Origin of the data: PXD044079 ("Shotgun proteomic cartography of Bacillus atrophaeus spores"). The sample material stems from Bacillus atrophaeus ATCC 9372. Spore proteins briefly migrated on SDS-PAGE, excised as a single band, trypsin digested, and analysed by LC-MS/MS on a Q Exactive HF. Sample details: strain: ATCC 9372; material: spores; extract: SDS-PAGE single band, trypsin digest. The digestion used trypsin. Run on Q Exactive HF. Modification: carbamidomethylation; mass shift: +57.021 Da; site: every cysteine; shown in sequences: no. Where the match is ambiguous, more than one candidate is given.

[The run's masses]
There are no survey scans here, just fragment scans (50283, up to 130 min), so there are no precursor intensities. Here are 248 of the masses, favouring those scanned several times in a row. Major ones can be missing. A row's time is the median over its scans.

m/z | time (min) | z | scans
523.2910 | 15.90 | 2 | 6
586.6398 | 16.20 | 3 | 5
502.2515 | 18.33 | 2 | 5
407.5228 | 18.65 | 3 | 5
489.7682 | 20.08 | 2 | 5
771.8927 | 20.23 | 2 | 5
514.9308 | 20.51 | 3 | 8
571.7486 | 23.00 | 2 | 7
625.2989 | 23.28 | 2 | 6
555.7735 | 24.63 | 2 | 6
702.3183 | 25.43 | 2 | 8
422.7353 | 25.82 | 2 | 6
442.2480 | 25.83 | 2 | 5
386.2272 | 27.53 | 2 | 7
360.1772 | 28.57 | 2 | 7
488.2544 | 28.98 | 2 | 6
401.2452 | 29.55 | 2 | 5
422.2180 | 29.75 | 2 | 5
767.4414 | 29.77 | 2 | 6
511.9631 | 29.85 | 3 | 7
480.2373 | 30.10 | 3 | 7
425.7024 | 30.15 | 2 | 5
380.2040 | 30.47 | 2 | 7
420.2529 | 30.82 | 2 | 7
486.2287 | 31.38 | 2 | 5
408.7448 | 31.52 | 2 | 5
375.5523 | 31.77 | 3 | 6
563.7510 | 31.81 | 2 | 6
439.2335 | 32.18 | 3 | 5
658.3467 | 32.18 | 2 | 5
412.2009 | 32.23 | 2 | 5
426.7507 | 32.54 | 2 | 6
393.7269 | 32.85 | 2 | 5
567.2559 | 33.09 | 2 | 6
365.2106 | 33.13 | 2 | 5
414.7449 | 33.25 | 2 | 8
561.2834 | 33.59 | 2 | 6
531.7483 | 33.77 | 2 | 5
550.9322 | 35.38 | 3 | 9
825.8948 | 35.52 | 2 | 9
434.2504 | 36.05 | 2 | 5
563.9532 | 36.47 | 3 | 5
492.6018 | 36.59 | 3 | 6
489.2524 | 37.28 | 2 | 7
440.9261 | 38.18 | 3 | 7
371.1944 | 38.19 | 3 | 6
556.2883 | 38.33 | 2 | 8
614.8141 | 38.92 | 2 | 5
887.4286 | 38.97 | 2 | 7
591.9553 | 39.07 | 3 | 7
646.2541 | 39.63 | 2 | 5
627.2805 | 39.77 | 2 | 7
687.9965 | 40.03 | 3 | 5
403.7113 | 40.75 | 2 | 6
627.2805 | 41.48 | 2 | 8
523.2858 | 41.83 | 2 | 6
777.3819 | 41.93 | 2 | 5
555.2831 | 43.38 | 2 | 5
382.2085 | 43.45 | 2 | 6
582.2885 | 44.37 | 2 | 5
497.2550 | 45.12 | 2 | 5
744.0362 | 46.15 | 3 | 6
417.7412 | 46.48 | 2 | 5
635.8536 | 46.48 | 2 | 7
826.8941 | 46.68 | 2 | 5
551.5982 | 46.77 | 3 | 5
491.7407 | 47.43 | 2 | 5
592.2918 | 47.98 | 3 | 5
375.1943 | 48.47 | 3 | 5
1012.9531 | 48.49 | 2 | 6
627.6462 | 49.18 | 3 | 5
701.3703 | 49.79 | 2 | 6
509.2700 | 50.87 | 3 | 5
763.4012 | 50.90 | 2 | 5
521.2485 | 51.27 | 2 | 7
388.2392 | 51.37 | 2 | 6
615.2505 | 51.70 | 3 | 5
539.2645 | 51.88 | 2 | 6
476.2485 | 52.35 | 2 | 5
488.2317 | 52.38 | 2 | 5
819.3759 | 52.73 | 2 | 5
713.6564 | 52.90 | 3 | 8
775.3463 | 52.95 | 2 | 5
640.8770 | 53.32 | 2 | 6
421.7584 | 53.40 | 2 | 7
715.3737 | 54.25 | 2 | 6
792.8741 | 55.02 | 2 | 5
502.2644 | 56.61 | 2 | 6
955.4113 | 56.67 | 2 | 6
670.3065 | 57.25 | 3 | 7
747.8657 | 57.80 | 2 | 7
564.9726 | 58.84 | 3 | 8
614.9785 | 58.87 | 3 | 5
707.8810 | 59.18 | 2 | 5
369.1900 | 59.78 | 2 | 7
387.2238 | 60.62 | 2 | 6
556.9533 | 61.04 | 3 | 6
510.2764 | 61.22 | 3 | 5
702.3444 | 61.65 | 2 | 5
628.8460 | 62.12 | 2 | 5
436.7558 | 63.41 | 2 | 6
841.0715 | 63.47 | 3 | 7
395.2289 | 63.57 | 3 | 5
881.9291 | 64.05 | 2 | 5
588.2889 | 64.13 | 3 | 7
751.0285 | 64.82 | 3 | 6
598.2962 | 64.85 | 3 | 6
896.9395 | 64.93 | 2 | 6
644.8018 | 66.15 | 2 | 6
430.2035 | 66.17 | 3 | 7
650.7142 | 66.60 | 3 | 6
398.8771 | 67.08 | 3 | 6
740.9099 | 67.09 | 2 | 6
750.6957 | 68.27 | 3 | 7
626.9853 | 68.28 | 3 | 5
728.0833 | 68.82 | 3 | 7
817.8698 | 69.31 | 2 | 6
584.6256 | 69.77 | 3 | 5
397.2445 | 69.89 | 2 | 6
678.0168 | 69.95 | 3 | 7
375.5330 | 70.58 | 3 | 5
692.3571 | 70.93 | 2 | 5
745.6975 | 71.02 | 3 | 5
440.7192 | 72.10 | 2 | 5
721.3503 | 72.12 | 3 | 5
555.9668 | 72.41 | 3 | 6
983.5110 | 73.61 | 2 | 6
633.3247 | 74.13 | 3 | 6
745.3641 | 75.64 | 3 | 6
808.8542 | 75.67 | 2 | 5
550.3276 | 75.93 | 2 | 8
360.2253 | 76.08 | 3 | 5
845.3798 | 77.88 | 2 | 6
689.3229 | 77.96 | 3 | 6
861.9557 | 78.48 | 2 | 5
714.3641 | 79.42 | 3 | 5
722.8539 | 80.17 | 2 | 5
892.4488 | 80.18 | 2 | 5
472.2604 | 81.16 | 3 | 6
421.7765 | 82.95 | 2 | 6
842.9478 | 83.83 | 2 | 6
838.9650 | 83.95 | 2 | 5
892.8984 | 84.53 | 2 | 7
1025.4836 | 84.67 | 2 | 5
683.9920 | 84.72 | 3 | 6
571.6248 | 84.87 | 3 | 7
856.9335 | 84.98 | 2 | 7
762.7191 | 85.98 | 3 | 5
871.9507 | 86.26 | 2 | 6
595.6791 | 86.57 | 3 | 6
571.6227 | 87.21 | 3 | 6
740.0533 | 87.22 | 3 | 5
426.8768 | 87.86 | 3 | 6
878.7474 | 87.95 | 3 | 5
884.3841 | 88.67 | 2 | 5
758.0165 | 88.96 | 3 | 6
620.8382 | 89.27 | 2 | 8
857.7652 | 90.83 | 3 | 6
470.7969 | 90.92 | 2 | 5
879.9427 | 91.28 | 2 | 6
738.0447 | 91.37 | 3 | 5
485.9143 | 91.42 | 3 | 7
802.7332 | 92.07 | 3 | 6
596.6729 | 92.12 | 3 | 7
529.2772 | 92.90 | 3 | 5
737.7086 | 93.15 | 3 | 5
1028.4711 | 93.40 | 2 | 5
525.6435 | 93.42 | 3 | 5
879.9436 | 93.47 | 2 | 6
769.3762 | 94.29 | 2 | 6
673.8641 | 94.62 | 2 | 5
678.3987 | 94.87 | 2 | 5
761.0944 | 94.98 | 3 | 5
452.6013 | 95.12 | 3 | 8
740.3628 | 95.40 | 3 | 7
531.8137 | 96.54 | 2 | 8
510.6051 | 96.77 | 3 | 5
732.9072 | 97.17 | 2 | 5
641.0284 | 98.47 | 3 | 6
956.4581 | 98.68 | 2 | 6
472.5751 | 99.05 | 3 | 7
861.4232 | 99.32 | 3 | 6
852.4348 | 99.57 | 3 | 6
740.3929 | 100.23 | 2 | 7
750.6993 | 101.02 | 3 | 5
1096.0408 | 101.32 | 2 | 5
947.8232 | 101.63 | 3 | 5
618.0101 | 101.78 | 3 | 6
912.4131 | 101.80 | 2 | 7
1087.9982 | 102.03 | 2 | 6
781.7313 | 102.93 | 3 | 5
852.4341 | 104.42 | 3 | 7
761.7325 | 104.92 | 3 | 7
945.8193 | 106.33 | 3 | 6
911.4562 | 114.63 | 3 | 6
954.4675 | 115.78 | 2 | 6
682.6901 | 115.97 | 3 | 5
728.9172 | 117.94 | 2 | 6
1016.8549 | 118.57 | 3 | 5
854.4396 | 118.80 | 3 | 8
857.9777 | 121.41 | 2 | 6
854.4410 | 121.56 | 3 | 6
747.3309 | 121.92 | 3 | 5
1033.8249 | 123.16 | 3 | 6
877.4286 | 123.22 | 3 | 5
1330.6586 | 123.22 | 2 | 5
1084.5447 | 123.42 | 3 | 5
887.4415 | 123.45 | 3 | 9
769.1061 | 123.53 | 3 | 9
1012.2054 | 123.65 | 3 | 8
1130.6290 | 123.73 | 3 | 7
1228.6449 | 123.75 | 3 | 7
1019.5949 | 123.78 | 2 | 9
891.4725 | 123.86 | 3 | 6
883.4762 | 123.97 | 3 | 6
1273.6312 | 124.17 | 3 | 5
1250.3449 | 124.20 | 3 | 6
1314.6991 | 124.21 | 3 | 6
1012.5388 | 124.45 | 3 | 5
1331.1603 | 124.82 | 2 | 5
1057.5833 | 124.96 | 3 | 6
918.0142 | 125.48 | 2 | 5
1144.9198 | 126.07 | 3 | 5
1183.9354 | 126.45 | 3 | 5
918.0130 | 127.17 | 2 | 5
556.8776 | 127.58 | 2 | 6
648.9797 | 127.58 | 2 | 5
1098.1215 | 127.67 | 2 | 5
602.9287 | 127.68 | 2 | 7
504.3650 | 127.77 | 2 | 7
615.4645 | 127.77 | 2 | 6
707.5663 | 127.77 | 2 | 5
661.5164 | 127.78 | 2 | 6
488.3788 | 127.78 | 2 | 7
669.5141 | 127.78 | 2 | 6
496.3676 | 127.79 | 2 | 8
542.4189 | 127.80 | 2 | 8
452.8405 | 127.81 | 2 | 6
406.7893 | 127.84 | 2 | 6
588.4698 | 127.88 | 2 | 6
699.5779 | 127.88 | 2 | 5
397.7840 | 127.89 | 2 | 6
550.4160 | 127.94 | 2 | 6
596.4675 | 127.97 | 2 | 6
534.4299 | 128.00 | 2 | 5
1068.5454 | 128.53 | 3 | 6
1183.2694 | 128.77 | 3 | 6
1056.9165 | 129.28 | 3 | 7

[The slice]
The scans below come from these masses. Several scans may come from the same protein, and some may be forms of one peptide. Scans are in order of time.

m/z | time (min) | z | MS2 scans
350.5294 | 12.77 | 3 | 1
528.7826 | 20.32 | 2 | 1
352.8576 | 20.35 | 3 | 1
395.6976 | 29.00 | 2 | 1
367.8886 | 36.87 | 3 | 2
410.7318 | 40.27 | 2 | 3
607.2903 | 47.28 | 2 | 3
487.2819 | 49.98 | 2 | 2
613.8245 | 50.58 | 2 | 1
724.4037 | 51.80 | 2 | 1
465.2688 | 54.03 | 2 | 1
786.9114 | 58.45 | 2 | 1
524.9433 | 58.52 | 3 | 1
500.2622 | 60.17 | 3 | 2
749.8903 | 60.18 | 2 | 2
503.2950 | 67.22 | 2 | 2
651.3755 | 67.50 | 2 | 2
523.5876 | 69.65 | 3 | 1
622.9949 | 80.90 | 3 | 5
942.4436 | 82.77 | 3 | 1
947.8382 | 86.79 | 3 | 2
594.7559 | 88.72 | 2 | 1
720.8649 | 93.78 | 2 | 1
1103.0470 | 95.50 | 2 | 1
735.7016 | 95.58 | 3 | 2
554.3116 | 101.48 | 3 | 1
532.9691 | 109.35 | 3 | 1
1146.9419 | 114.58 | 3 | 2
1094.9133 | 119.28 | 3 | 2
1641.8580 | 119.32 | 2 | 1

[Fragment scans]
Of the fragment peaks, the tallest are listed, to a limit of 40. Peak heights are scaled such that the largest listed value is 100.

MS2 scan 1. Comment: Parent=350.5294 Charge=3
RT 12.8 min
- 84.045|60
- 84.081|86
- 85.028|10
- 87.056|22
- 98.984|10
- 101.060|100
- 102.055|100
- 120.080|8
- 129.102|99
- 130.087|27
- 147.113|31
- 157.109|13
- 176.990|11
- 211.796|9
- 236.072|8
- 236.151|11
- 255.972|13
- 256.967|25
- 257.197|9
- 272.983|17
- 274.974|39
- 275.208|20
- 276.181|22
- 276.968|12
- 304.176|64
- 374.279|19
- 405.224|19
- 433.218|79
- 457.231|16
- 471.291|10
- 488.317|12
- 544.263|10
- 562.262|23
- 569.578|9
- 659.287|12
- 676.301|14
Marked peaks: 147.113: y1 +K, 275.208: y2 +K, 374.279: y3 +V, 488.317: y4 +N, 304.176: b2 +RF, 433.218: b3 +E, 562.262: b4 +E, 676.301: b5 +N, 129.102: y1-H2O, 130.087: y1-NH3, 257.197: y2-H2O, 471.291: y4-NH3, 236.151: y4-NH3 2+, 659.287: b5-NH3, 276.181: a2, 405.224: a3, 84.045: immonium E-H2O, 84.081: immonium K-NH3, 87.056: immonium N, 102.055: immonium E, 120.080: immonium F
Candidate: RFEENVKK [confident]
Source protein: Cytidylate kinase (cmk, A0ABM5LY80)

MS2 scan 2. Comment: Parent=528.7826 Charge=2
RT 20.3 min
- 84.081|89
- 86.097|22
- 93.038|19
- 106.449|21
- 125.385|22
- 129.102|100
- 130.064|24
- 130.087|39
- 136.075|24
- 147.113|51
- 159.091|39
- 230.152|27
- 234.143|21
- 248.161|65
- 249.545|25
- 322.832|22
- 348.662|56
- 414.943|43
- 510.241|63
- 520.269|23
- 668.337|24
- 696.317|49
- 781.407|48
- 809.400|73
Marked peaks: 147.113: y1 +K, 248.161: y2 +T, 510.241: b4, 696.317: b5 +W, 348.662: b5 2+, 809.400: b6 +L, 129.102: y1-H2O, 130.087: y1-NH3, 230.152: y2-H2O, 781.407: a6, 520.269: p-NH3 2+, 84.081: immonium K-NH3, 86.097: immonium L/I, 159.091: immonium W
Candidate: SREHWLTK [confident]
Source protein: Acetyltransferase (BATR1942_16980, A0ABM5M292)

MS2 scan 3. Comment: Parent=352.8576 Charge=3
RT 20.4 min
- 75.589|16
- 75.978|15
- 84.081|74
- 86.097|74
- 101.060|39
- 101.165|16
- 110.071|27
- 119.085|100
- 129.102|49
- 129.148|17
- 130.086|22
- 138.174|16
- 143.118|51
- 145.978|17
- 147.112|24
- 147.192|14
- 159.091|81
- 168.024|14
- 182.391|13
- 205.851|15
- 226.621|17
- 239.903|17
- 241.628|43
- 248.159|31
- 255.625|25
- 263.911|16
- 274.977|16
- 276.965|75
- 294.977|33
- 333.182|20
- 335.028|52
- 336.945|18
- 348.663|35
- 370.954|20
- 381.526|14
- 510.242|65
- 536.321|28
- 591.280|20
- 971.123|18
Same neutral mass as scan 2, at another charge and at about the same time. The peaks in common include scan 2's b4, b5 2+, y1 and y2.
Marked peaks: 147.112: y1 +K, 248.159: y2 +T, 510.242: b4, 255.625: b4 2+, 348.663: b5 2+ +W, 129.102: y1-H2O, 130.086: y1-NH3, 84.081: immonium K-NH3, 86.097: immonium L/I, 110.071: immonium H, 159.091: immonium W
Candidate: SREHWLTK [confident]
Source protein: Acetyltransferase (BATR1942_16980, A0ABM5M292)

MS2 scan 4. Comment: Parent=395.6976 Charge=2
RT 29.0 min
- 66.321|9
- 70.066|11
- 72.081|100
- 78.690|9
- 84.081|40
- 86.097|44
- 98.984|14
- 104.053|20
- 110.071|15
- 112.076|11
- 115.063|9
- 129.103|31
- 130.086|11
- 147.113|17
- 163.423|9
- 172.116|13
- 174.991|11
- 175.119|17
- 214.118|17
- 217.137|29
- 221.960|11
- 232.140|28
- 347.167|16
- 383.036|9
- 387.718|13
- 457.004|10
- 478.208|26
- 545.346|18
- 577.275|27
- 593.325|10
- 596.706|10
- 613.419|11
Marked peaks: 175.119: y1 +R, 232.140: y2 +G, 347.167: y3 +D, 478.208: y4 +M, 577.275: y5 +V, 214.118: b3 +GGV, 72.081: immonium V, 104.053: immonium M
Candidate: GGVVMDGR [confident]
Source protein: Cytidylate kinase (cmk, A0ABM5LY80)

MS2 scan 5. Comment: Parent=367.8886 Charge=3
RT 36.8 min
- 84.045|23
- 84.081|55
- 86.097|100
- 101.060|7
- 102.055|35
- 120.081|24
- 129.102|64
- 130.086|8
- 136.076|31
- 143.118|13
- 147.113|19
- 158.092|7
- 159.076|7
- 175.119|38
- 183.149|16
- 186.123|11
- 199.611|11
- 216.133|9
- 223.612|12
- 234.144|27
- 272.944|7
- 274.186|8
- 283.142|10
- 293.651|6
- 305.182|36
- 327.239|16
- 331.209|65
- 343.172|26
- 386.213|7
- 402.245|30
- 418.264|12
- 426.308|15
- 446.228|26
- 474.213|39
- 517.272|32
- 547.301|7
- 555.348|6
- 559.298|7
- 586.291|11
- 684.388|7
Marked peaks: 147.113: y1 +K, 234.144: y2 +S, 305.182: y3 +A, 418.264: y4 +I, 547.301: y5 +E, 327.239: b3 +KVV, 426.308: b4 +V, 555.348: b5 +E, 684.388: b6 +E, 129.102: y1-H2O, 130.086: y1-NH3, 216.133: y2-H2O, 84.045: immonium E-H2O, 84.081: immonium K-NH3, 86.097: immonium L/I, 102.055: immonium E
Candidate: KVVVEEIASK [confident]
Source protein: Large ribosomal subunit protein uL10 (rplJ, A0ABM5M3K1)
Probably mixed in: ARDMIDAGVR/3 at m/z 368.53, with 175.119: y1, 274.186: y2, 331.209: y3, 343.172: b3, 402.245: y4, 474.213: b4, 517.272: y5

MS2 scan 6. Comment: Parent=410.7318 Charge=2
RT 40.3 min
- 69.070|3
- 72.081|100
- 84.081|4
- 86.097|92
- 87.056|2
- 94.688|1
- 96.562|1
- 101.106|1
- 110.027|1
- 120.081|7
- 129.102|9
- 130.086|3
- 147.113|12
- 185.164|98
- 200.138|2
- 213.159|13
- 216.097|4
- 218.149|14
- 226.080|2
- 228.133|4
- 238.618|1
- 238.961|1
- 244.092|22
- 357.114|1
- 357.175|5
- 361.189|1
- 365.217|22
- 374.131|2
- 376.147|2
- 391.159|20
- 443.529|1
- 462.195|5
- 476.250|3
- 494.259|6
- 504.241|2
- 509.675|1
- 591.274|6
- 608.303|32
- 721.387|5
Marked peaks: 147.113: y1 +K, 218.149: y2 +A, 365.217: y3 +F, 494.259: y4 +E, 608.303: y5 +N, 721.387: y6 +I, 213.159: b2 +VI, 129.102: y1-H2O, 130.086: y1-NH3, 200.138: y2-H2O, 476.250: y4-H2O, 591.274: y5-NH3, 185.164: a2, 216.097: internal-NE-CO, 226.080: internal-NE-H2O, 228.133: internal-IN, 244.092: internal-NE, 357.175: internal-INE, 391.159: internal-NEF, 462.195: internal-NEFA, 504.241: internal-INEF, 72.081: immonium V, 84.081: immonium K-NH3, 86.097: immonium L/I, 87.056: immonium N, 101.106: immonium K, 120.081: immonium F
Candidate: VINEFAK [confident]
Source protein: Large ribosomal subunit protein uL10 (rplJ, A0ABM5M3K1)

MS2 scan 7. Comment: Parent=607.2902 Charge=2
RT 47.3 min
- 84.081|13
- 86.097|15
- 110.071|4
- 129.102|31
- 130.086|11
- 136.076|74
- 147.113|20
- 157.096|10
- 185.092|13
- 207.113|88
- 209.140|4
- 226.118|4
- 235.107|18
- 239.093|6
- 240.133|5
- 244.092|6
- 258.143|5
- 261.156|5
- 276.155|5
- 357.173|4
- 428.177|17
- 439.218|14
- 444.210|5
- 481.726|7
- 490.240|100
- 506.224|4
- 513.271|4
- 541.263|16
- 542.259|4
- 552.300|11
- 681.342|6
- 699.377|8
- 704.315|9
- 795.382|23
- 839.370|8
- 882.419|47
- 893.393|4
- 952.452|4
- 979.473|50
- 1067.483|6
Marked peaks: 147.113: y1 +K, 276.155: y2 +E, 439.218: y3 +Y, 552.300: y4 +I, 681.342: y5 +E, 795.382: y6 +N, 882.419: y7 +S, 979.473: y8 +P, 490.240: y8 2+, 235.107: b2 +AY, 129.102: y1-H2O, 130.086: y1-NH3, 258.143: y2-H2O, 481.726: y8-NH3 2+, 207.113: a2, 157.096: internal-PS-CO, 185.092: internal-PS, 244.092: internal-NE, 357.173: internal-NEI, 428.177: internal-PSNE, 444.210: internal-SNEI, 541.263: internal-PSNEI, 84.081: immonium K-NH3, 86.097: immonium L/I, 136.076: immonium Y
Candidate: AYPSNEIYEK [confident]
Source protein: YhdL (BATR1942_02375, A0ABN3ZB98)

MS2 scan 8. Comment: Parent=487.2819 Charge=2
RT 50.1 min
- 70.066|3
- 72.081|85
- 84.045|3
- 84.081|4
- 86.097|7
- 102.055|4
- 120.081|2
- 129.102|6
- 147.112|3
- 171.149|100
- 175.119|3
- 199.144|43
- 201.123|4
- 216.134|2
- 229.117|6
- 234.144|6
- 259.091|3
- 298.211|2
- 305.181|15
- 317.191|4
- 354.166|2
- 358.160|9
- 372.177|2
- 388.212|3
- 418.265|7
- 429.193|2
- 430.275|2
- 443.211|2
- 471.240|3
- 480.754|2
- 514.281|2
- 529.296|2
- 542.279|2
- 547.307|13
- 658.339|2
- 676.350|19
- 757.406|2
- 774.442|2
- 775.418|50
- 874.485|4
Relative to scan 5, this peptide measures about 128.09 Da lighter. The peaks in common include that scan's y1, y2, y3, y4 and y5. Moved by the same mass: that scan's b3 to 199.144 (b2 here), b4 to 298.211 (b3 here).
Marked peaks: 147.112: y1 +K, 234.144: y2 +S, 305.181: y3 +A, 418.265: y4 +I, 547.307: y5 +E, 676.350: y6 +E, 775.418: y7 +V, 388.212: y7 2+, 874.485: y8 +V, 199.144: b2 +VV, 298.211: b3 +V, 129.102: y1-H2O, 216.134: y2-H2O, 201.123: y4-NH3 2+, 529.296: y5-H2O, 658.339: y6-H2O, 757.406: y7-H2O, 171.149: a2, 229.117: internal-VE, 259.091: internal-EE, 354.166: internal-EEI-H2O, 358.160: internal-VEE, 372.177: internal-EEI, 443.211: internal-EEIA, 72.081: immonium V, 84.045: immonium E-H2O, 84.081: immonium K-NH3, 86.097: immonium L/I, 102.055: immonium E
Candidate: VVVEEIASK [confident]
Source protein: Large ribosomal subunit protein uL10 (rplJ, A0ABM5M3K1)

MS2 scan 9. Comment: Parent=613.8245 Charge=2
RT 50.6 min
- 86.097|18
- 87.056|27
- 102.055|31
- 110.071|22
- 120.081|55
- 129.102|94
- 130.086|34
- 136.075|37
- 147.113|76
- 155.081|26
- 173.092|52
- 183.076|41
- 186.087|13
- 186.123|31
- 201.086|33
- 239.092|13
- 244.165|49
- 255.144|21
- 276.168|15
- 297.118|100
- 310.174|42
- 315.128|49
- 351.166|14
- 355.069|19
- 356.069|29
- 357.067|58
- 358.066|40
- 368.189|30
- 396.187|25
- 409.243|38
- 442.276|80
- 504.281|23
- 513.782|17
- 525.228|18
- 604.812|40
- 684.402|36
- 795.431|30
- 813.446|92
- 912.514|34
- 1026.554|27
Marked peaks: 147.113: y1 +K, 310.174: y2 +Y, 409.243: y3 +V, 684.402: y5 +FK, 813.446: y6 +E, 912.514: y7 +V, 1026.554: y8 +N, 513.782: y8 2+, 201.086: b2 +EA, 315.128: b3 +N, 129.102: y1-H2O, 130.086: y1-NH3, 795.431: y6-H2O, 183.076: b2-H2O, 297.118: b3-H2O, 396.187: b4-H2O, 525.228: b5-H2O, 102.055: a1, 173.092: a2, 604.812: p-H2O 2+, 186.087: internal-AN, 276.168: internal-FK, 504.281: internal-VEFK, 87.056: immonium N, 120.081: immonium F, 136.075: immonium Y
Candidate: EANVEFKVYK [confident]
Source protein: Large ribosomal subunit protein uL10 (rplJ, A0ABM5M3K1)

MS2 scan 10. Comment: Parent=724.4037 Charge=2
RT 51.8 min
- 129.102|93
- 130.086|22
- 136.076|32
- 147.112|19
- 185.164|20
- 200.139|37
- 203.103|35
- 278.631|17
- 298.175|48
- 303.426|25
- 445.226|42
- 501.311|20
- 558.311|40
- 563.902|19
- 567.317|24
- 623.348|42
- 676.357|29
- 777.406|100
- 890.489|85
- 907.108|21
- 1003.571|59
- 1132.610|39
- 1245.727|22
Marked peaks: 147.112: y1 +K, 676.357: y6, 777.406: y7 +T, 890.489: y8 +I, 1003.571: y9 +L, 1132.610: y10 +E, 623.348: y11 2+ +I, 203.103: b2 +TT, 445.226: b4 +IE, 558.311: b5 +L, 129.102: y1-H2O, 130.086: y1-NH3, 298.175: b3-H2O
Candidate: TTIELITSKEGQK [confident]
Source protein: Cytidylate kinase (cmk, A0ABM5LY80)

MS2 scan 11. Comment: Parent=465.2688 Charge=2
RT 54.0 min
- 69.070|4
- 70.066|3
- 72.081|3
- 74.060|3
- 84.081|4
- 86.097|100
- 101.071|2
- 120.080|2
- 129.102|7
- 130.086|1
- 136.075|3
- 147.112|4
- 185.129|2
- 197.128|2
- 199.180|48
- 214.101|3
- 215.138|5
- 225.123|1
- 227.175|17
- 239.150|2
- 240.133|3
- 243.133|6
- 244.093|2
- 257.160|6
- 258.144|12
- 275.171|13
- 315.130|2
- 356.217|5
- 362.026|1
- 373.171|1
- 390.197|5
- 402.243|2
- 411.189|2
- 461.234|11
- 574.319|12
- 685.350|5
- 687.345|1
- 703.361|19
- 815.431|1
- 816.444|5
Marked peaks: 147.112: y1 +K, 275.171: y2 +Q, 390.197: y3 +D, 461.234: y4 +A, 574.319: y5 +I, 703.361: y6 +E, 816.444: y7 +L, 227.175: b2 +IL, 356.217: b3 +E, 129.102: y1-H2O, 130.086: y1-NH3, 257.160: y2-H2O, 258.144: y2-NH3, 373.171: y3-NH3, 685.350: y6-H2O, 199.180: a2, 185.129: internal-IA, 215.138: internal-LE-CO, 225.123: internal-LE-H2O, 243.133: internal-LE, 244.093: internal-DQ, 315.130: internal-ADQ, 84.081: immonium K-NH3, 86.097: immonium L/I, 101.071: immonium Q
Candidate: ILEIADQK [confident]
Source protein: Cytidylate kinase (cmk, A0ABM5LY80)

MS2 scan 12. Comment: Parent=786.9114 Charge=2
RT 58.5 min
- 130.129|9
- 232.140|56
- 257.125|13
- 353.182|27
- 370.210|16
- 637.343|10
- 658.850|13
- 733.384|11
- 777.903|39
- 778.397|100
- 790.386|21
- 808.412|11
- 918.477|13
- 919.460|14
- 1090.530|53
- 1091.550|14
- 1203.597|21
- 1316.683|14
Marked peaks: 232.140: y2 +GR, 790.386: y8, 918.477: y9 +K, 1090.530: y11 +GD, 1203.597: y12 +L, 1316.683: y13 +L, 658.850: y13 2+, 257.125: b2 +QQ, 370.210: b3 +L, 353.182: b3-NH3, 777.903: p-H2O 2+, 778.397: p-NH3 2+
Candidate: QQLLGDKGGVVMDGR [fairly confident]
Source protein: Cytidylate kinase (cmk, A0ABM5LY80)

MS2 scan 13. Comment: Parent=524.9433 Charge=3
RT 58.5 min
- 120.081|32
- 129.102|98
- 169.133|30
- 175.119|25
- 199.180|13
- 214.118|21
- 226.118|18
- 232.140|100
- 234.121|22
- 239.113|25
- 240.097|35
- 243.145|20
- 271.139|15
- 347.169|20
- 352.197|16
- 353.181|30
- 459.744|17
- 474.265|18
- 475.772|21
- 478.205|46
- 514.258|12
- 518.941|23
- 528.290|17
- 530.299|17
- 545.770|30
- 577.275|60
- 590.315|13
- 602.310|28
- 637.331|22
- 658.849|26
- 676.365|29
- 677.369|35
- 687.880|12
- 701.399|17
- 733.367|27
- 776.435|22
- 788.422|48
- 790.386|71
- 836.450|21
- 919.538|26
The same neutral mass as scan 12, in a different charge state and at about the same time. The peaks in common include scan 12's y2, y8 and y13 2+.
Marked peaks: 175.119: y1 +R, 232.140: y2 +G, 347.169: y3 +D, 478.205: y4 +M, 577.275: y5 +V, 733.367: y7 +GV, 790.386: y8 +G, 459.744: y9 2+ +K, 545.770: y11 2+ +GD, 602.310: y12 2+ +L, 658.849: y13 2+ +L, 239.113: b2-H2O, 240.097: b2-NH3, 352.197: b3-H2O, 353.181: b3-NH3, 637.331: b6-H2O, 518.941: p-H2O 3+, 214.118: internal-GGV, 243.145: internal-KGG
Candidate: QQLLGDKGGVVMDGR [confident]
Source protein: Cytidylate kinase (cmk, A0ABM5LY80)

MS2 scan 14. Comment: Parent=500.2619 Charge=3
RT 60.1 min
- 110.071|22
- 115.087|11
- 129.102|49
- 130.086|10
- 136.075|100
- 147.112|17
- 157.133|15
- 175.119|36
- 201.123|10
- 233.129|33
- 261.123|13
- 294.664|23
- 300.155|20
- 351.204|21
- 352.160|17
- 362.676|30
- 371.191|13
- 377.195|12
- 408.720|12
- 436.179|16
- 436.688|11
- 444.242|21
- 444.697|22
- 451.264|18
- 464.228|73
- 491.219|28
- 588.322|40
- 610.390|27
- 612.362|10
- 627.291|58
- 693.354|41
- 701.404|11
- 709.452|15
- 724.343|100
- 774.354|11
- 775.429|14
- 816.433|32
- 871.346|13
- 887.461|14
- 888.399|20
Marked peaks: 175.119: y1 +R, 377.195: y3 +MA, 464.228: y4 +S, 627.291: y5 +Y, 724.343: y6 +P, 362.676: y6 2+, 775.429: b6, 233.129: internal-YP-CO, 261.123: internal-YP, 371.191: internal-QEL, 136.075: immonium Y
Candidate: IKQELYPYSMAR [confident]
Source protein: Acetyltransferase (BATR1942_16980, A0ABM5M292)

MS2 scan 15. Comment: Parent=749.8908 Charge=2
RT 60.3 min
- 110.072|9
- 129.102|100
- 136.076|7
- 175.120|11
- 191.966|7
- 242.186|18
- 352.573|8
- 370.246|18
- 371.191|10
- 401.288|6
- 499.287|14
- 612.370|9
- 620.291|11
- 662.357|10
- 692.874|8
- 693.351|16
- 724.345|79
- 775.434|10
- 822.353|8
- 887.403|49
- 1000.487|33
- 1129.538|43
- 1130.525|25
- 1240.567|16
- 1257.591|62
The same neutral mass as scan 14, at another charge and at about the same time. Shared peaks include that scan's b6, y1 and y6.
Marked peaks: 175.120: y1 +R, 724.345: y6, 887.403: y7 +Y, 1000.487: y8 +L, 1129.538: y9 +E, 1257.591: y10 +Q, 693.351: y11 2+ +K, 242.186: b2 +IK, 370.246: b3 +Q, 499.287: b4 +E, 612.370: b5 +L, 775.434: b6 +Y, 1240.567: y10-NH3, 620.291: y10-H2O 2+, 371.191: internal-QEL, 136.076: immonium Y
Candidate: IKQELYPYSMAR [confident]
Source protein: Acetyltransferase (BATR1942_16980, A0ABM5M292)

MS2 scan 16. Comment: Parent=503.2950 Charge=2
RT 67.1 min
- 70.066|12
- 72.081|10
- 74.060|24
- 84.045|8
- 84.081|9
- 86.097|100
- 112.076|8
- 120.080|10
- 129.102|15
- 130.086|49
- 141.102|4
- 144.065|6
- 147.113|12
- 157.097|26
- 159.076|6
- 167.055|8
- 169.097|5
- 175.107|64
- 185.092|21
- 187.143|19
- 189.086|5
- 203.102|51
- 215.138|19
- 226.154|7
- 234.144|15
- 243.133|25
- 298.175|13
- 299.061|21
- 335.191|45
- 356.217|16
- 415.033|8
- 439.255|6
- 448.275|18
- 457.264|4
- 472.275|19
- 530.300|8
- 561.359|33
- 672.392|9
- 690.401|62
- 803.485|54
Relative to scan 10, this peptide measures about 442.22 Da lighter. The peaks in common include scan 10's b2 and y1. Moved by the same mass: that scan's y6 to 234.144 (y2 here), y7 to 335.191 (y3 here), y8 to 448.275 (y4 here), y9 to 561.359 (y5 here), y10 to 690.401 (y6 here).
Marked peaks: 147.113: y1 +K, 234.144: y2 +S, 335.191: y3 +T, 448.275: y4 +I, 561.359: y5 +L, 690.401: y6 +E, 803.485: y7 +I, 203.102: b2 +TT, 129.102: y1-H2O, 130.086: y1-NH3, 672.392: y6-H2O, 185.092: b2-H2O, 298.175: b3-H2O, 74.060: a1, 175.107: a2, 187.143: internal-TI-CO, 189.086: internal-TS, 215.138: internal-TI, 243.133: internal-IE, 356.217: internal-IEL, 457.264: internal-TIEL, 84.045: immonium E-H2O, 84.081: immonium K-NH3, 86.097: immonium L/I
Candidate: TTIELITSK [confident]
Source protein: Cytidylate kinase (cmk, A0ABM5LY80)

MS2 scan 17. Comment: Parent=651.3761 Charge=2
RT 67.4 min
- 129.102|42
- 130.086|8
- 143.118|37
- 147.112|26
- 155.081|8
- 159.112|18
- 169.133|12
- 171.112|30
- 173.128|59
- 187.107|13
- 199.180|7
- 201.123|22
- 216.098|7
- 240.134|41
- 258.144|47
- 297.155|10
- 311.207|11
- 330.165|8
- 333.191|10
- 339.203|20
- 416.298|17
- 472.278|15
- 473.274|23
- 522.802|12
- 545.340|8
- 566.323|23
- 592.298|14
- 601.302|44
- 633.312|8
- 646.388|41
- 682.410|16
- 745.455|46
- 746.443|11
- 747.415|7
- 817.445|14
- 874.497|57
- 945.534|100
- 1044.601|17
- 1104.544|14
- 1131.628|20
Marked peaks: 147.112: y1 +K, 416.298: y3 +LR, 545.340: y4 +E, 646.388: y5 +T, 745.455: y6 +V, 874.497: y7 +E, 945.534: y8 +A, 473.274: y8 2+, 1044.601: y9 +V, 522.802: y9 2+, 1131.628: y10 +S, 566.323: y10 2+, 171.112: b2 +GL, 258.144: b3 +S, 129.102: y1-H2O, 130.086: y1-NH3, 240.134: b3-H2O, 339.203: b4-H2O, 143.118: a2, 159.112: internal-SV-CO, 173.128: internal-LS-CO, 187.107: internal-SV, 201.123: internal-LS, 330.165: internal-EVT
Candidate: GLSVAEVTELRK [confident]
Source protein: Large ribosomal subunit protein uL10 (rplJ, A0ABM5M3K1)

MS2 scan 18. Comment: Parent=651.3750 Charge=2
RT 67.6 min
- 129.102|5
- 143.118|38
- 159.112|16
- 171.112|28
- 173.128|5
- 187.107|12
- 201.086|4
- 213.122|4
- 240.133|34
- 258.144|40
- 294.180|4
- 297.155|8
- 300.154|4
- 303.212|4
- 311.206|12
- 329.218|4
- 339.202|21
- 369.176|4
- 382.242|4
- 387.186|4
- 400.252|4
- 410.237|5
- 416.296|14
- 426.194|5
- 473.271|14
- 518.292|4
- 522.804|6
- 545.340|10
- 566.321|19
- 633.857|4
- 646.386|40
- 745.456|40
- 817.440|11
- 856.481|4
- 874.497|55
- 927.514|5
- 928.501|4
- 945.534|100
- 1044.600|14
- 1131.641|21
The same precursor as scan 17 and at about the same time. Shared peaks include scan 17's y6, y7, y8, y8 2+, y9, y9 2+, y10 and y10 2+.
Marked peaks: 303.212: y2 +RK, 416.296: y3 +L, 545.340: y4 +E, 646.386: y5 +T, 745.456: y6 +V, 874.497: y7 +E, 945.534: y8 +A, 473.271: y8 2+, 1044.600: y9 +V, 522.804: y9 2+, 1131.641: y10 +S, 566.321: y10 2+, 171.112: b2 +GL, 258.144: b3 +S, 129.102: y1-H2O, 856.481: y7-H2O, 927.514: y8-H2O, 928.501: y8-NH3, 240.133: b3-H2O, 339.202: b4-H2O, 410.237: b5-H2O, 143.118: a2, 159.112: internal-SV-CO, 187.107: internal-SV, 201.086: internal-AE, 300.154: internal-VAE, 387.186: internal-SVAE
Candidate: GLSVAEVTELRK [confident]
Source protein: Large ribosomal subunit protein uL10 (rplJ, A0ABM5M3K1)

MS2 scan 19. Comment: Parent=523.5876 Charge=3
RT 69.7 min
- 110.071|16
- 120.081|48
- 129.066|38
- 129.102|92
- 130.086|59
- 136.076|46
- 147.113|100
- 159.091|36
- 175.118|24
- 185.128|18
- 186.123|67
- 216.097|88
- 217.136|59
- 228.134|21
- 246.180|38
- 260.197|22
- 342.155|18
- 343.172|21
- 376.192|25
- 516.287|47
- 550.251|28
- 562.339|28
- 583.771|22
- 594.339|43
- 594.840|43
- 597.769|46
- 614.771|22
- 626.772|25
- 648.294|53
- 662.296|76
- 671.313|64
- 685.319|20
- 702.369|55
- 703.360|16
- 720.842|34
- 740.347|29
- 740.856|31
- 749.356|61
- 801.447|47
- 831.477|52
Marked peaks: 147.113: y1 +K, 246.180: y2 +V, 550.251: y10 2+, 614.771: y11 2+ +E, 671.313: y12 2+ +I, 720.842: y13 2+ +V, 749.356: y14 2+ +G, 129.066: b2 +AG, 228.134: b3 +V, 129.102: y1-H2O, 130.086: y1-NH3, 740.347: y14-H2O 2+, 740.856: y14-H2O 2+ M+1
Candidate: AGVIEGNVSTVEEVK plus a calcium ion in place of two protons (+37.947 Da), site not determined [fairly confident]
Source protein: Large ribosomal subunit protein uL10 (rplJ, A0ABM5M3K1)

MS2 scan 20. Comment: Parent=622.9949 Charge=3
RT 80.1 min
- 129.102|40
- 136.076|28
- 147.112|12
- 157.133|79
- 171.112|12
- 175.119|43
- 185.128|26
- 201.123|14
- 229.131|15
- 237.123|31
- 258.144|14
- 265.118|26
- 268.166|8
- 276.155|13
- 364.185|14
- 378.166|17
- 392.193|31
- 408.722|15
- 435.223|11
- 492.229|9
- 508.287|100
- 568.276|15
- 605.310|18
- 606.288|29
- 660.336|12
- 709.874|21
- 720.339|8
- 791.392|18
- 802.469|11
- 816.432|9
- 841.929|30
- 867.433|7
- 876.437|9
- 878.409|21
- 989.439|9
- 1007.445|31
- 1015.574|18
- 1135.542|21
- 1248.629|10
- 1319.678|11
Marked peaks: 147.112: y1 +K, 276.155: y2 +E, 492.229: y4 +TD, 605.310: y5 +L, 720.339: y6 +D, 878.409: y8 +SA, 1007.445: y9 +E, 1135.542: y10 +K, 568.276: y10 2+, 1248.629: y11 +L, 660.336: y12 2+ +A, 709.874: y13 2+ +V, 841.929: y15 2+ +TY, 185.128: b2 +AI, 129.102: y1-H2O, 258.144: y2-H2O, 989.439: y9-H2O, 268.166: b3-H2O, 157.133: a2, 171.112: internal-VA, 237.123: internal-TY-CO, 265.118: internal-TY, 364.185: internal-TYV, 435.223: internal-TYVA, 136.076: immonium Y
Candidate: AITYVALKESADLTDEK [confident]
Source protein: Cytidylate kinase (cmk, A0ABM5LY80)

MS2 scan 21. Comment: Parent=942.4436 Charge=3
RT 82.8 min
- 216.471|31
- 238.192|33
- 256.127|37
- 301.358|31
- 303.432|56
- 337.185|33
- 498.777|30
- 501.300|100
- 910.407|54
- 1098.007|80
Marked peaks: 501.300: y5, 256.127: b3 +APS, 910.407: b8, 337.185: b4-H2O
Candidate: APSVNYYDLEANQSSHYFTHPSGLK [tentative]
Source protein: YhdL (BATR1942_02375, A0ABN3ZB98), if the peptide is right

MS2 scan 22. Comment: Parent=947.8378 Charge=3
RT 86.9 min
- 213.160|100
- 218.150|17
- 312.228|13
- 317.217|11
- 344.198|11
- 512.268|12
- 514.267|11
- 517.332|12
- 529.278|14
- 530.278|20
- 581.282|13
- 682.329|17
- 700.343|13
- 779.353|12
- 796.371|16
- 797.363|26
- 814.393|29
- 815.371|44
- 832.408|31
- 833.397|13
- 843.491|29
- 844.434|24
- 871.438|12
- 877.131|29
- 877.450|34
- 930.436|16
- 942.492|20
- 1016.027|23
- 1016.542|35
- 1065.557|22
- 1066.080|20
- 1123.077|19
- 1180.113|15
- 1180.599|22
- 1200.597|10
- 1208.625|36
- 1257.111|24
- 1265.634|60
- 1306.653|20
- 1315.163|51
Marked peaks: 218.150: y2 +AK, 317.217: y3 +V, 517.332: y5 +SI, 843.491: y15 2+, 1016.027: y18 2+ +TED, 1065.557: y19 2+ +V, 1123.077: y20 2+ +D, 1180.113: y21 2+ +N, 1208.625: y22 2+ +G, 1265.634: y23 2+ +N, 1315.163: y24 2+ +V, 213.160: b2 +VL, 312.228: b3 +V, 1257.111: y23-NH3 2+, 1306.653: y24-NH3 2+
Candidate: VLVNGNDVTEDIRKDEVSNQVSIVAK [fairly confident]
Source protein: Cytidylate kinase (cmk, A0ABM5LY80)

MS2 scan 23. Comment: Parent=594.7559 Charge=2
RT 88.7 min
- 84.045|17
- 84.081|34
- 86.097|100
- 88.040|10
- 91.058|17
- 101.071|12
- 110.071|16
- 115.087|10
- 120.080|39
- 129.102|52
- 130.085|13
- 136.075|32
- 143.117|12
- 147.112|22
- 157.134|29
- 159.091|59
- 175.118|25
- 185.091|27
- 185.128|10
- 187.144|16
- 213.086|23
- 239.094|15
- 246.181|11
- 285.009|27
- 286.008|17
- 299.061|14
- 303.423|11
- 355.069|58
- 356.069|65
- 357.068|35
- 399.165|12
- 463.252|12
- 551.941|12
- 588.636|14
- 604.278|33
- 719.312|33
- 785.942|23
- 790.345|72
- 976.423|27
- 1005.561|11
Marked peaks: 175.118: y1 +R, 604.278: y4 +WNE, 719.312: y5 +D, 790.345: y6 +A, 976.423: y7 +W, 213.086: b2 +DP, 399.165: b3 +W, 88.040: a1, 185.091: a2, 84.045: immonium E-H2O, 159.091: immonium W
Candidate: DPWADWNER [confident]
Source protein: Acetyltransferase (BATR1942_16980, A0ABM5M292)

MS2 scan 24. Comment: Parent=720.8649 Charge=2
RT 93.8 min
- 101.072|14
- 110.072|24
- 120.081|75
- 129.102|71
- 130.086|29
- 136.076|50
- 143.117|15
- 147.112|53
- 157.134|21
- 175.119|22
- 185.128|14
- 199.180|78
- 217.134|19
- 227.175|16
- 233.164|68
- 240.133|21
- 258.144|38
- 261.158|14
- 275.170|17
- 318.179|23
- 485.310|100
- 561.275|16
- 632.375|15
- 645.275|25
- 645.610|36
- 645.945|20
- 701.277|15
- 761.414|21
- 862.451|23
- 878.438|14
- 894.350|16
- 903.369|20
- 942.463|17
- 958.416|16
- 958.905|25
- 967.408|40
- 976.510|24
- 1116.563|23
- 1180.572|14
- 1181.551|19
Marked peaks: 147.112: y1 +K, 275.170: y2 +Q, 485.310: y4 +PL, 632.375: y5 +F, 761.414: y6 +E, 862.451: y7 +T, 976.510: y8 +N, 1180.572: y10 +GM(+15.99), 261.158: b2 +LF, 318.179: b3 +G, 129.102: y1-H2O, 130.086: y1-NH3, 258.144: y2-NH3, 1116.563: y10-CH4SO, 233.164: a2, 101.072: immonium Q, 120.081: immonium F
Candidate: LFGM(+15.99)NTEFPLQK [confident]
Source protein: YhdL (BATR1942_02375, A0ABN3ZB98)

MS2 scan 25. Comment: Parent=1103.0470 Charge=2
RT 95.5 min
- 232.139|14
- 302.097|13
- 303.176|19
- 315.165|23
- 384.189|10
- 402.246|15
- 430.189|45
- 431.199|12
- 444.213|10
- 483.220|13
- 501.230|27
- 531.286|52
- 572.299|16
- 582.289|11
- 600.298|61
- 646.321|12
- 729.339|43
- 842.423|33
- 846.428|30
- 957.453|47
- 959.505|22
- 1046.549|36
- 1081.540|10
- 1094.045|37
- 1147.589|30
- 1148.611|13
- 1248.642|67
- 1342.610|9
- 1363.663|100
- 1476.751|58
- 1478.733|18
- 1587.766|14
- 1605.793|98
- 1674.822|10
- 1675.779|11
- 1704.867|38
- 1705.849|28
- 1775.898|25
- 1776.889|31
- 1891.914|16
Marked peaks: 232.139: y2 +GR, 303.176: y3 +A, 402.246: y4 +V, 531.286: y5 +E, 646.321: y6 +D, 846.428: y8 +SI, 959.505: y9 +L, 1046.549: y10 +S, 1147.589: y11 +T, 1248.642: y12 +T, 1363.663: y13 +D, 1476.751: y14 +I, 1605.793: y15 +E, 1704.867: y16 +V, 1775.898: y17 +A, 315.165: b3 +KAD, 430.189: b4 +D, 501.230: b5 +A, 600.298: b6 +V, 729.339: b7 +E, 842.423: b8 +I, 957.453: b9 +D, 1674.822: b16, 1587.766: y15-H2O, 483.220: b5-H2O, 582.289: b6-H2O, 572.299: a6, 1094.045: p-H2O 2+, 302.097: internal-ADD, 1776.889: y17 M+1
Candidate: KADDAVEIDTTSLSIDEVAGR [confident]
Source protein: Cytidylate kinase (cmk, A0ABM5LY80)

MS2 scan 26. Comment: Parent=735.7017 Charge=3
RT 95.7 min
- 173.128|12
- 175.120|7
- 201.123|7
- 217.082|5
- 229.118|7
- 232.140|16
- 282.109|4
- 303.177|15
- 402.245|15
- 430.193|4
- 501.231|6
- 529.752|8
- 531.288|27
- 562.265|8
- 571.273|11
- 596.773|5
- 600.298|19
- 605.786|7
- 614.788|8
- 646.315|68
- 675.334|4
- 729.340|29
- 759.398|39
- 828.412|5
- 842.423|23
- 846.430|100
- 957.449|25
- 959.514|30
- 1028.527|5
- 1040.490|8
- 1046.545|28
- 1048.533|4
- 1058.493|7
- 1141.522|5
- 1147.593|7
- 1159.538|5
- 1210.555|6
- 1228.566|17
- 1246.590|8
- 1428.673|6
Same neutral mass as scan 25, in a different charge state and at about the same time. Recurring here: that scan's y3, y4, y5, y6, y8, y9, y10 and y11.
Marked peaks: 175.120: y1 +R, 232.140: y2 +G, 303.177: y3 +A, 402.245: y4 +V, 531.288: y5 +E, 646.315: y6 +D, 759.398: y7 +I, 846.430: y8 +S, 959.514: y9 +L, 1046.545: y10 +S, 1147.593: y11 +T, 430.193: b4, 501.231: b5 +A, 600.298: b6 +V, 729.340: b7 +E, 842.423: b8 +I, 957.449: b9 +D, 1058.493: b10 +T, 529.752: b10 2+, 1159.538: b11 +T, 828.412: y8-H2O, 1028.527: y10-H2O, 1040.490: b10-H2O, 571.273: b11-H2O 2+, 1228.566: b12-H2O, 614.788: b12-H2O 2+, 1428.673: b14-H2O, 173.128: internal-SL-CO, 201.123: internal-SL, 217.082: internal-DT, 229.118: internal-VE
Candidate: KADDAVEIDTTSLSIDEVAGR [confident]
Source protein: Cytidylate kinase (cmk, A0ABM5LY80)

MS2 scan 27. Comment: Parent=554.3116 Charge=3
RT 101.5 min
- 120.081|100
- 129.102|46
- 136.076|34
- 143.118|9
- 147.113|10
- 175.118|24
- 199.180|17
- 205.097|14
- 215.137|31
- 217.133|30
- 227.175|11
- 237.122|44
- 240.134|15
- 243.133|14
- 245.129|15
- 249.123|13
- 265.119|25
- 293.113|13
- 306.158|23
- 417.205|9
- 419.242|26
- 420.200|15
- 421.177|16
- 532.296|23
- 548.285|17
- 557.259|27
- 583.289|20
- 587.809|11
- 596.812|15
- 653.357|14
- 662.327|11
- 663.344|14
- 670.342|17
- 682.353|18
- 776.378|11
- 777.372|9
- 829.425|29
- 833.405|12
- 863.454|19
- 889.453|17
Marked peaks: 147.113: y1 +K, 663.344: y5, 863.454: y7 +SI, 532.296: y9 2+ +SL, 596.812: y10 2+ +E, 653.357: y11 2+ +I, 243.133: b2 +EL, 129.102: y1-H2O, 587.809: y10-H2O 2+, 215.137: a2
Candidate: ELIIESLSIMKEQK [confident]
Source protein: Acetyltransferase (BATR1942_16980, A0ABM5M292)

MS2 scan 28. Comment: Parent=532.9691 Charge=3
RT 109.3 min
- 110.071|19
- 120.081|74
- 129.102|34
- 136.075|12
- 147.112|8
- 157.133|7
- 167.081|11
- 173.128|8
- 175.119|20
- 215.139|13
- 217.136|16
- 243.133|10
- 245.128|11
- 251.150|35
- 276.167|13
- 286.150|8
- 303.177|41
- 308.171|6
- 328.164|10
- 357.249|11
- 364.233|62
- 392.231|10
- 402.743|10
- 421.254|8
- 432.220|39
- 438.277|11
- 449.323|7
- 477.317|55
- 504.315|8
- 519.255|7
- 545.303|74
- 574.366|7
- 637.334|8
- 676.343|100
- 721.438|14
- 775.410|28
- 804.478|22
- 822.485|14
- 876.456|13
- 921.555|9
Marked peaks: 175.119: y1 +R, 303.177: y2 +Q, 432.220: y3 +E, 545.303: y4 +L, 676.343: y5 +M, 775.410: y6 +V, 876.456: y7 +T, 251.150: b2 +LH, 364.233: b3 +I, 477.317: b4 +I, 574.366: b5 +P, 721.438: b6 +F, 822.485: b7 +T, 921.555: b8 +V, 286.150: y2-NH3, 804.478: b7-H2O, 402.743: b7-H2O 2+, 449.323: a4, 215.139: internal-LE-CO, 243.133: internal-LE, 245.128: internal-PF, 110.071: immonium H, 120.081: immonium F
Candidate: LHIIPFTVMLEQR [confident]
Source protein: Acetyltransferase (BATR1942_16980, A0ABM5M292)
Probably mixed in: GIHLVFDQSVFPLK/3 at m/z 533.97, with 147.112: y1, 308.171: b3, 357.249: y3, 421.254: b4, 504.315: y4

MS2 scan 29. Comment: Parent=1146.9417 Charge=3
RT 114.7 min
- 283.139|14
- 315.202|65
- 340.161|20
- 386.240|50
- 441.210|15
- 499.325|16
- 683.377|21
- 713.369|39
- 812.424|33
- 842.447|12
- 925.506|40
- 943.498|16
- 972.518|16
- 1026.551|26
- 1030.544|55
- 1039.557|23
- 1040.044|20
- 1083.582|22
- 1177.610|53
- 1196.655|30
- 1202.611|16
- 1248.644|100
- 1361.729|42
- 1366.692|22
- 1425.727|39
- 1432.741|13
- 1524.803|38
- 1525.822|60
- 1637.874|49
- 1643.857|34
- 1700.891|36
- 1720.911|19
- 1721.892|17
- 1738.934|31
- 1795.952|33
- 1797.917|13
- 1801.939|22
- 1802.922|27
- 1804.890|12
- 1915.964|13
Marked peaks: 315.202: y3 +PAK, 386.240: y4 +A, 499.325: y5 +I, 842.447: y8 +EDV, 943.498: y9 +T, 1030.544: y10 +S, 1177.610: y11 +F, 1248.644: y12 +A, 1361.729: y13 +I, 1432.741: y14 +A, 1643.857: y16 +PN, 1700.891: y17 +G, 1801.939: y18 +T, 683.377: b6, 812.424: b7 +E, 925.506: b8 +L, 1026.551: b9 +T, 1083.582: b10 +G, 1196.655: b11 +L, 1425.727: b13 +ND, 713.369: b13 2+, 1524.803: b14 +V, 1637.874: b15 +L, 1738.934: b16 +T, 1795.952: b17 +G, 1039.557: b20 2+ +PNA, 1720.911: b16-H2O, 1721.892: b16-NH3, 283.139: internal-PNA, 340.161: internal-GPNA
Candidate: RAVEQVELTGLNDVLTGPNAIAFSTEDVIAPAK [confident]
Source protein: Large ribosomal subunit protein uL10 (rplJ, A0ABM5M3K1)

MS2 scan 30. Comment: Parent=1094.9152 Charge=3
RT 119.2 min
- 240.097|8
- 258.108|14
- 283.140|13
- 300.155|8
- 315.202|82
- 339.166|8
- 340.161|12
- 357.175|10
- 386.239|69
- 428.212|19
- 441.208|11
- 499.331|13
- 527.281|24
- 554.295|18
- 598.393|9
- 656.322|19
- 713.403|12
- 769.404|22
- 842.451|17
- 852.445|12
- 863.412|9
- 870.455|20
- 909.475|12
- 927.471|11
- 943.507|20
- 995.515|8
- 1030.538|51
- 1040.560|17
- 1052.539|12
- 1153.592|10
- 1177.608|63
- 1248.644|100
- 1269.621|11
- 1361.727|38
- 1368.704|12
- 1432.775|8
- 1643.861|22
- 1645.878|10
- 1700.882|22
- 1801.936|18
Compared with scan 29, this peptide measures about 156.08 Da lighter. The peaks in common include that scan's y9, y10, y11, y12, y13, y16, y17 and y18. Moved by the same mass: that scan's b9 to 870.455 (b8 here), b11 to 1040.560 (b10 here), b13 to 1269.621 (b12 here), b14 to 1368.704 (b13 here).
Marked peaks: 315.202: y3 +PAK, 386.239: y4 +A, 598.393: y6 +VI, 842.451: y8 +ED, 943.507: y9 +T, 1030.538: y10 +S, 1177.608: y11 +F, 1248.644: y12 +A, 1361.727: y13 +I, 1432.775: y14 +A, 1643.861: y16 +PN, 1700.882: y17 +G, 1801.936: y18 +T, 300.155: b3 +AVE, 428.212: b4 +Q, 527.281: b5 +V, 656.322: b6 +E, 769.404: b7 +L, 870.455: b8 +T, 927.471: b9 +G, 1040.560: b10 +L, 1269.621: b12 +ND, 1368.704: b13 +V, 852.445: b8-H2O, 909.475: b9-H2O, 240.097: internal-EQ-H2O, 258.108: internal-EQ, 283.140: internal-PNA, 339.166: internal-VEQ-H2O, 340.161: internal-GPNA, 357.175: internal-VEQ
Candidate: AVEQVELTGLNDVLTGPNAIAFSTEDVIAPAK [fairly confident]
Source protein: Large ribosomal subunit protein uL10 (rplJ, A0ABM5M3K1)

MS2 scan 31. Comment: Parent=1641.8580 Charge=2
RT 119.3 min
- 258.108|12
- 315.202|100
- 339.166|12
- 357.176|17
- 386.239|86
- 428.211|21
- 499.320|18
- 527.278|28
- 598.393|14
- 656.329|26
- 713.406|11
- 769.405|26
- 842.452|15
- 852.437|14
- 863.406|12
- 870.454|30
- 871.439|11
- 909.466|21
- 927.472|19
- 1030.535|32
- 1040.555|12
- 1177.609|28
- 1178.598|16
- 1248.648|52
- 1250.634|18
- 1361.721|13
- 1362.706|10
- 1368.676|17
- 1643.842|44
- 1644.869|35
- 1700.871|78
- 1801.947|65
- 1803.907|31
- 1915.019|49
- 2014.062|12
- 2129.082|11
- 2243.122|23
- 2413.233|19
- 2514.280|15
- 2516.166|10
The same neutral mass as scan 30, in a different charge state and at about the same time. Shared peaks include that scan's y8, y10, y11, y12, y13, y16, y17 and y18.
Marked peaks: 315.202: y3 +PAK, 386.239: y4 +A, 499.320: y5 +I, 598.393: y6 +V, 713.406: y7 +D, 842.452: y8 +E, 1030.535: y10 +ST, 1177.609: y11 +F, 1248.648: y12 +A, 1361.721: y13 +I, 1643.842: y16 +PNA, 1700.871: y17 +G, 1801.947: y18 +T, 1915.019: y19 +L, 2014.062: y20 +V, 2129.082: y21 +D, 2243.122: y22 +N, 1178.598: y23 2+ +L, 2413.233: y24 +G, 2514.280: y25 +T, 428.211: b4, 527.278: b5 +V, 656.329: b6 +E, 769.405: b7 +L, 870.454: b8 +T, 927.472: b9 +G, 1040.555: b10 +L, 1368.676: b13 +NDV, 852.437: b8-H2O, 909.466: b9-H2O, 258.108: internal-EQ, 339.166: internal-VEQ-H2O, 357.176: internal-VEQ
Candidate: AVEQVELTGLNDVLTGPNAIAFSTEDVIAPAK [confident]
Source protein: Large ribosomal subunit protein uL10 (rplJ, A0ABM5M3K1)

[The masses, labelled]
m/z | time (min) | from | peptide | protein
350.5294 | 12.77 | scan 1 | RFEENVKK | cmk
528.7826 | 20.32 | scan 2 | SREHWLTK | Acetyltransferase (A0ABM5M292)
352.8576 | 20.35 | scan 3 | SREHWLTK | Acetyltransferase (A0ABM5M292)
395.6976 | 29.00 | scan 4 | GGVVMDGR | cmk
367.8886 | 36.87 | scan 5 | KVVVEEIASK | rplJ
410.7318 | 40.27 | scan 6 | VINEFAK | rplJ
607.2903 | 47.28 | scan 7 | AYPSNEIYEK | YhdL (A0ABN3ZB98)
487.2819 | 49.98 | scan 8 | VVVEEIASK | rplJ
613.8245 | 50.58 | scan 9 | EANVEFKVYK | rplJ
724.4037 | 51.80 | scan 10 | TTIELITSKEGQK | cmk
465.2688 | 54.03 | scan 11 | ILEIADQK | cmk
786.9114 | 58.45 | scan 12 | QQLLGDKGGVVMDGR | cmk
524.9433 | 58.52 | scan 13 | QQLLGDKGGVVMDGR | cmk
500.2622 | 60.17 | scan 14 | IKQELYPYSMAR | Acetyltransferase (A0ABM5M292)
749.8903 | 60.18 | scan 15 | IKQELYPYSMAR | Acetyltransferase (A0ABM5M292)
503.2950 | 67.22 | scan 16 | TTIELITSK | cmk
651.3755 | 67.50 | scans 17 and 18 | GLSVAEVTELRK | rplJ
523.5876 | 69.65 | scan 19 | AGVIEGNVSTVEEVK with a calcium ion in place of two protons (+37.947 Da) (unlocalised) | rplJ
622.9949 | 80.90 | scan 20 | AITYVALKESADLTDEK | cmk
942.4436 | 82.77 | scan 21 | APSVNYYDLEANQSSHYFTHPSGLK (uncertain) | YhdL (A0ABN3ZB98), if the peptide is right
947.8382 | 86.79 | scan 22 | VLVNGNDVTEDIRKDEVSNQVSIVAK | cmk
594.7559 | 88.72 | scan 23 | DPWADWNER | Acetyltransferase (A0ABM5M292)
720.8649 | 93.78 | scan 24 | LFGM(+15.99)NTEFPLQK | YhdL (A0ABN3ZB98)
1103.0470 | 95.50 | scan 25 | KADDAVEIDTTSLSIDEVAGR | cmk
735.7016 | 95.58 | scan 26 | KADDAVEIDTTSLSIDEVAGR | cmk
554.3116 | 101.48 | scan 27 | ELIIESLSIMKEQK | Acetyltransferase (A0ABM5M292)
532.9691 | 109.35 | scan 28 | LHIIPFTVMLEQR | Acetyltransferase (A0ABM5M292)
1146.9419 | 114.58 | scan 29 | RAVEQVELTGLNDVLTGPNAIAFSTEDVIAPAK | rplJ
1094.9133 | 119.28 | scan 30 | AVEQVELTGLNDVLTGPNAIAFSTEDVIAPAK | rplJ
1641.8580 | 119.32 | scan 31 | AVEQVELTGLNDVLTGPNAIAFSTEDVIAPAK | rplJ

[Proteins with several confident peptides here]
- Scans 1, 4, 10, 11, 12, 13, 16, 20, 22, 25 and 26: 9 peptides of Cytidylate kinase (cmk, A0ABM5LY80). These scans cover residues 41-57, 66-104, 116-130, 157-164 and 194-222 of its 228 residues.
- Scans 2, 3, 14, 15, 23, 27 and 28: 5 peptides of Acetyltransferase (BATR1942_16980, A0ABM5M292). These scans cover residues 58-70, 94-107, 182-189, 268-279 and 305-313 of its 385 residues.
- Scans 5, 6, 8, 9, 17, 18, 19, 29, 30 and 31: 8 peptides of Large ribosomal subunit protein uL10 (rplJ, A0ABM5M3K1). These scans cover residues 9-18, 32-43, 47-56, 62-101 and 110-124 of its 166 residues.
- Scans 7 and 24: 2 peptides of YhdL (BATR1942_02375, A0ABN3ZB98). These scans cover residues 136-147 and 223-232 of its 357 residues. Scan 21 may belong here too.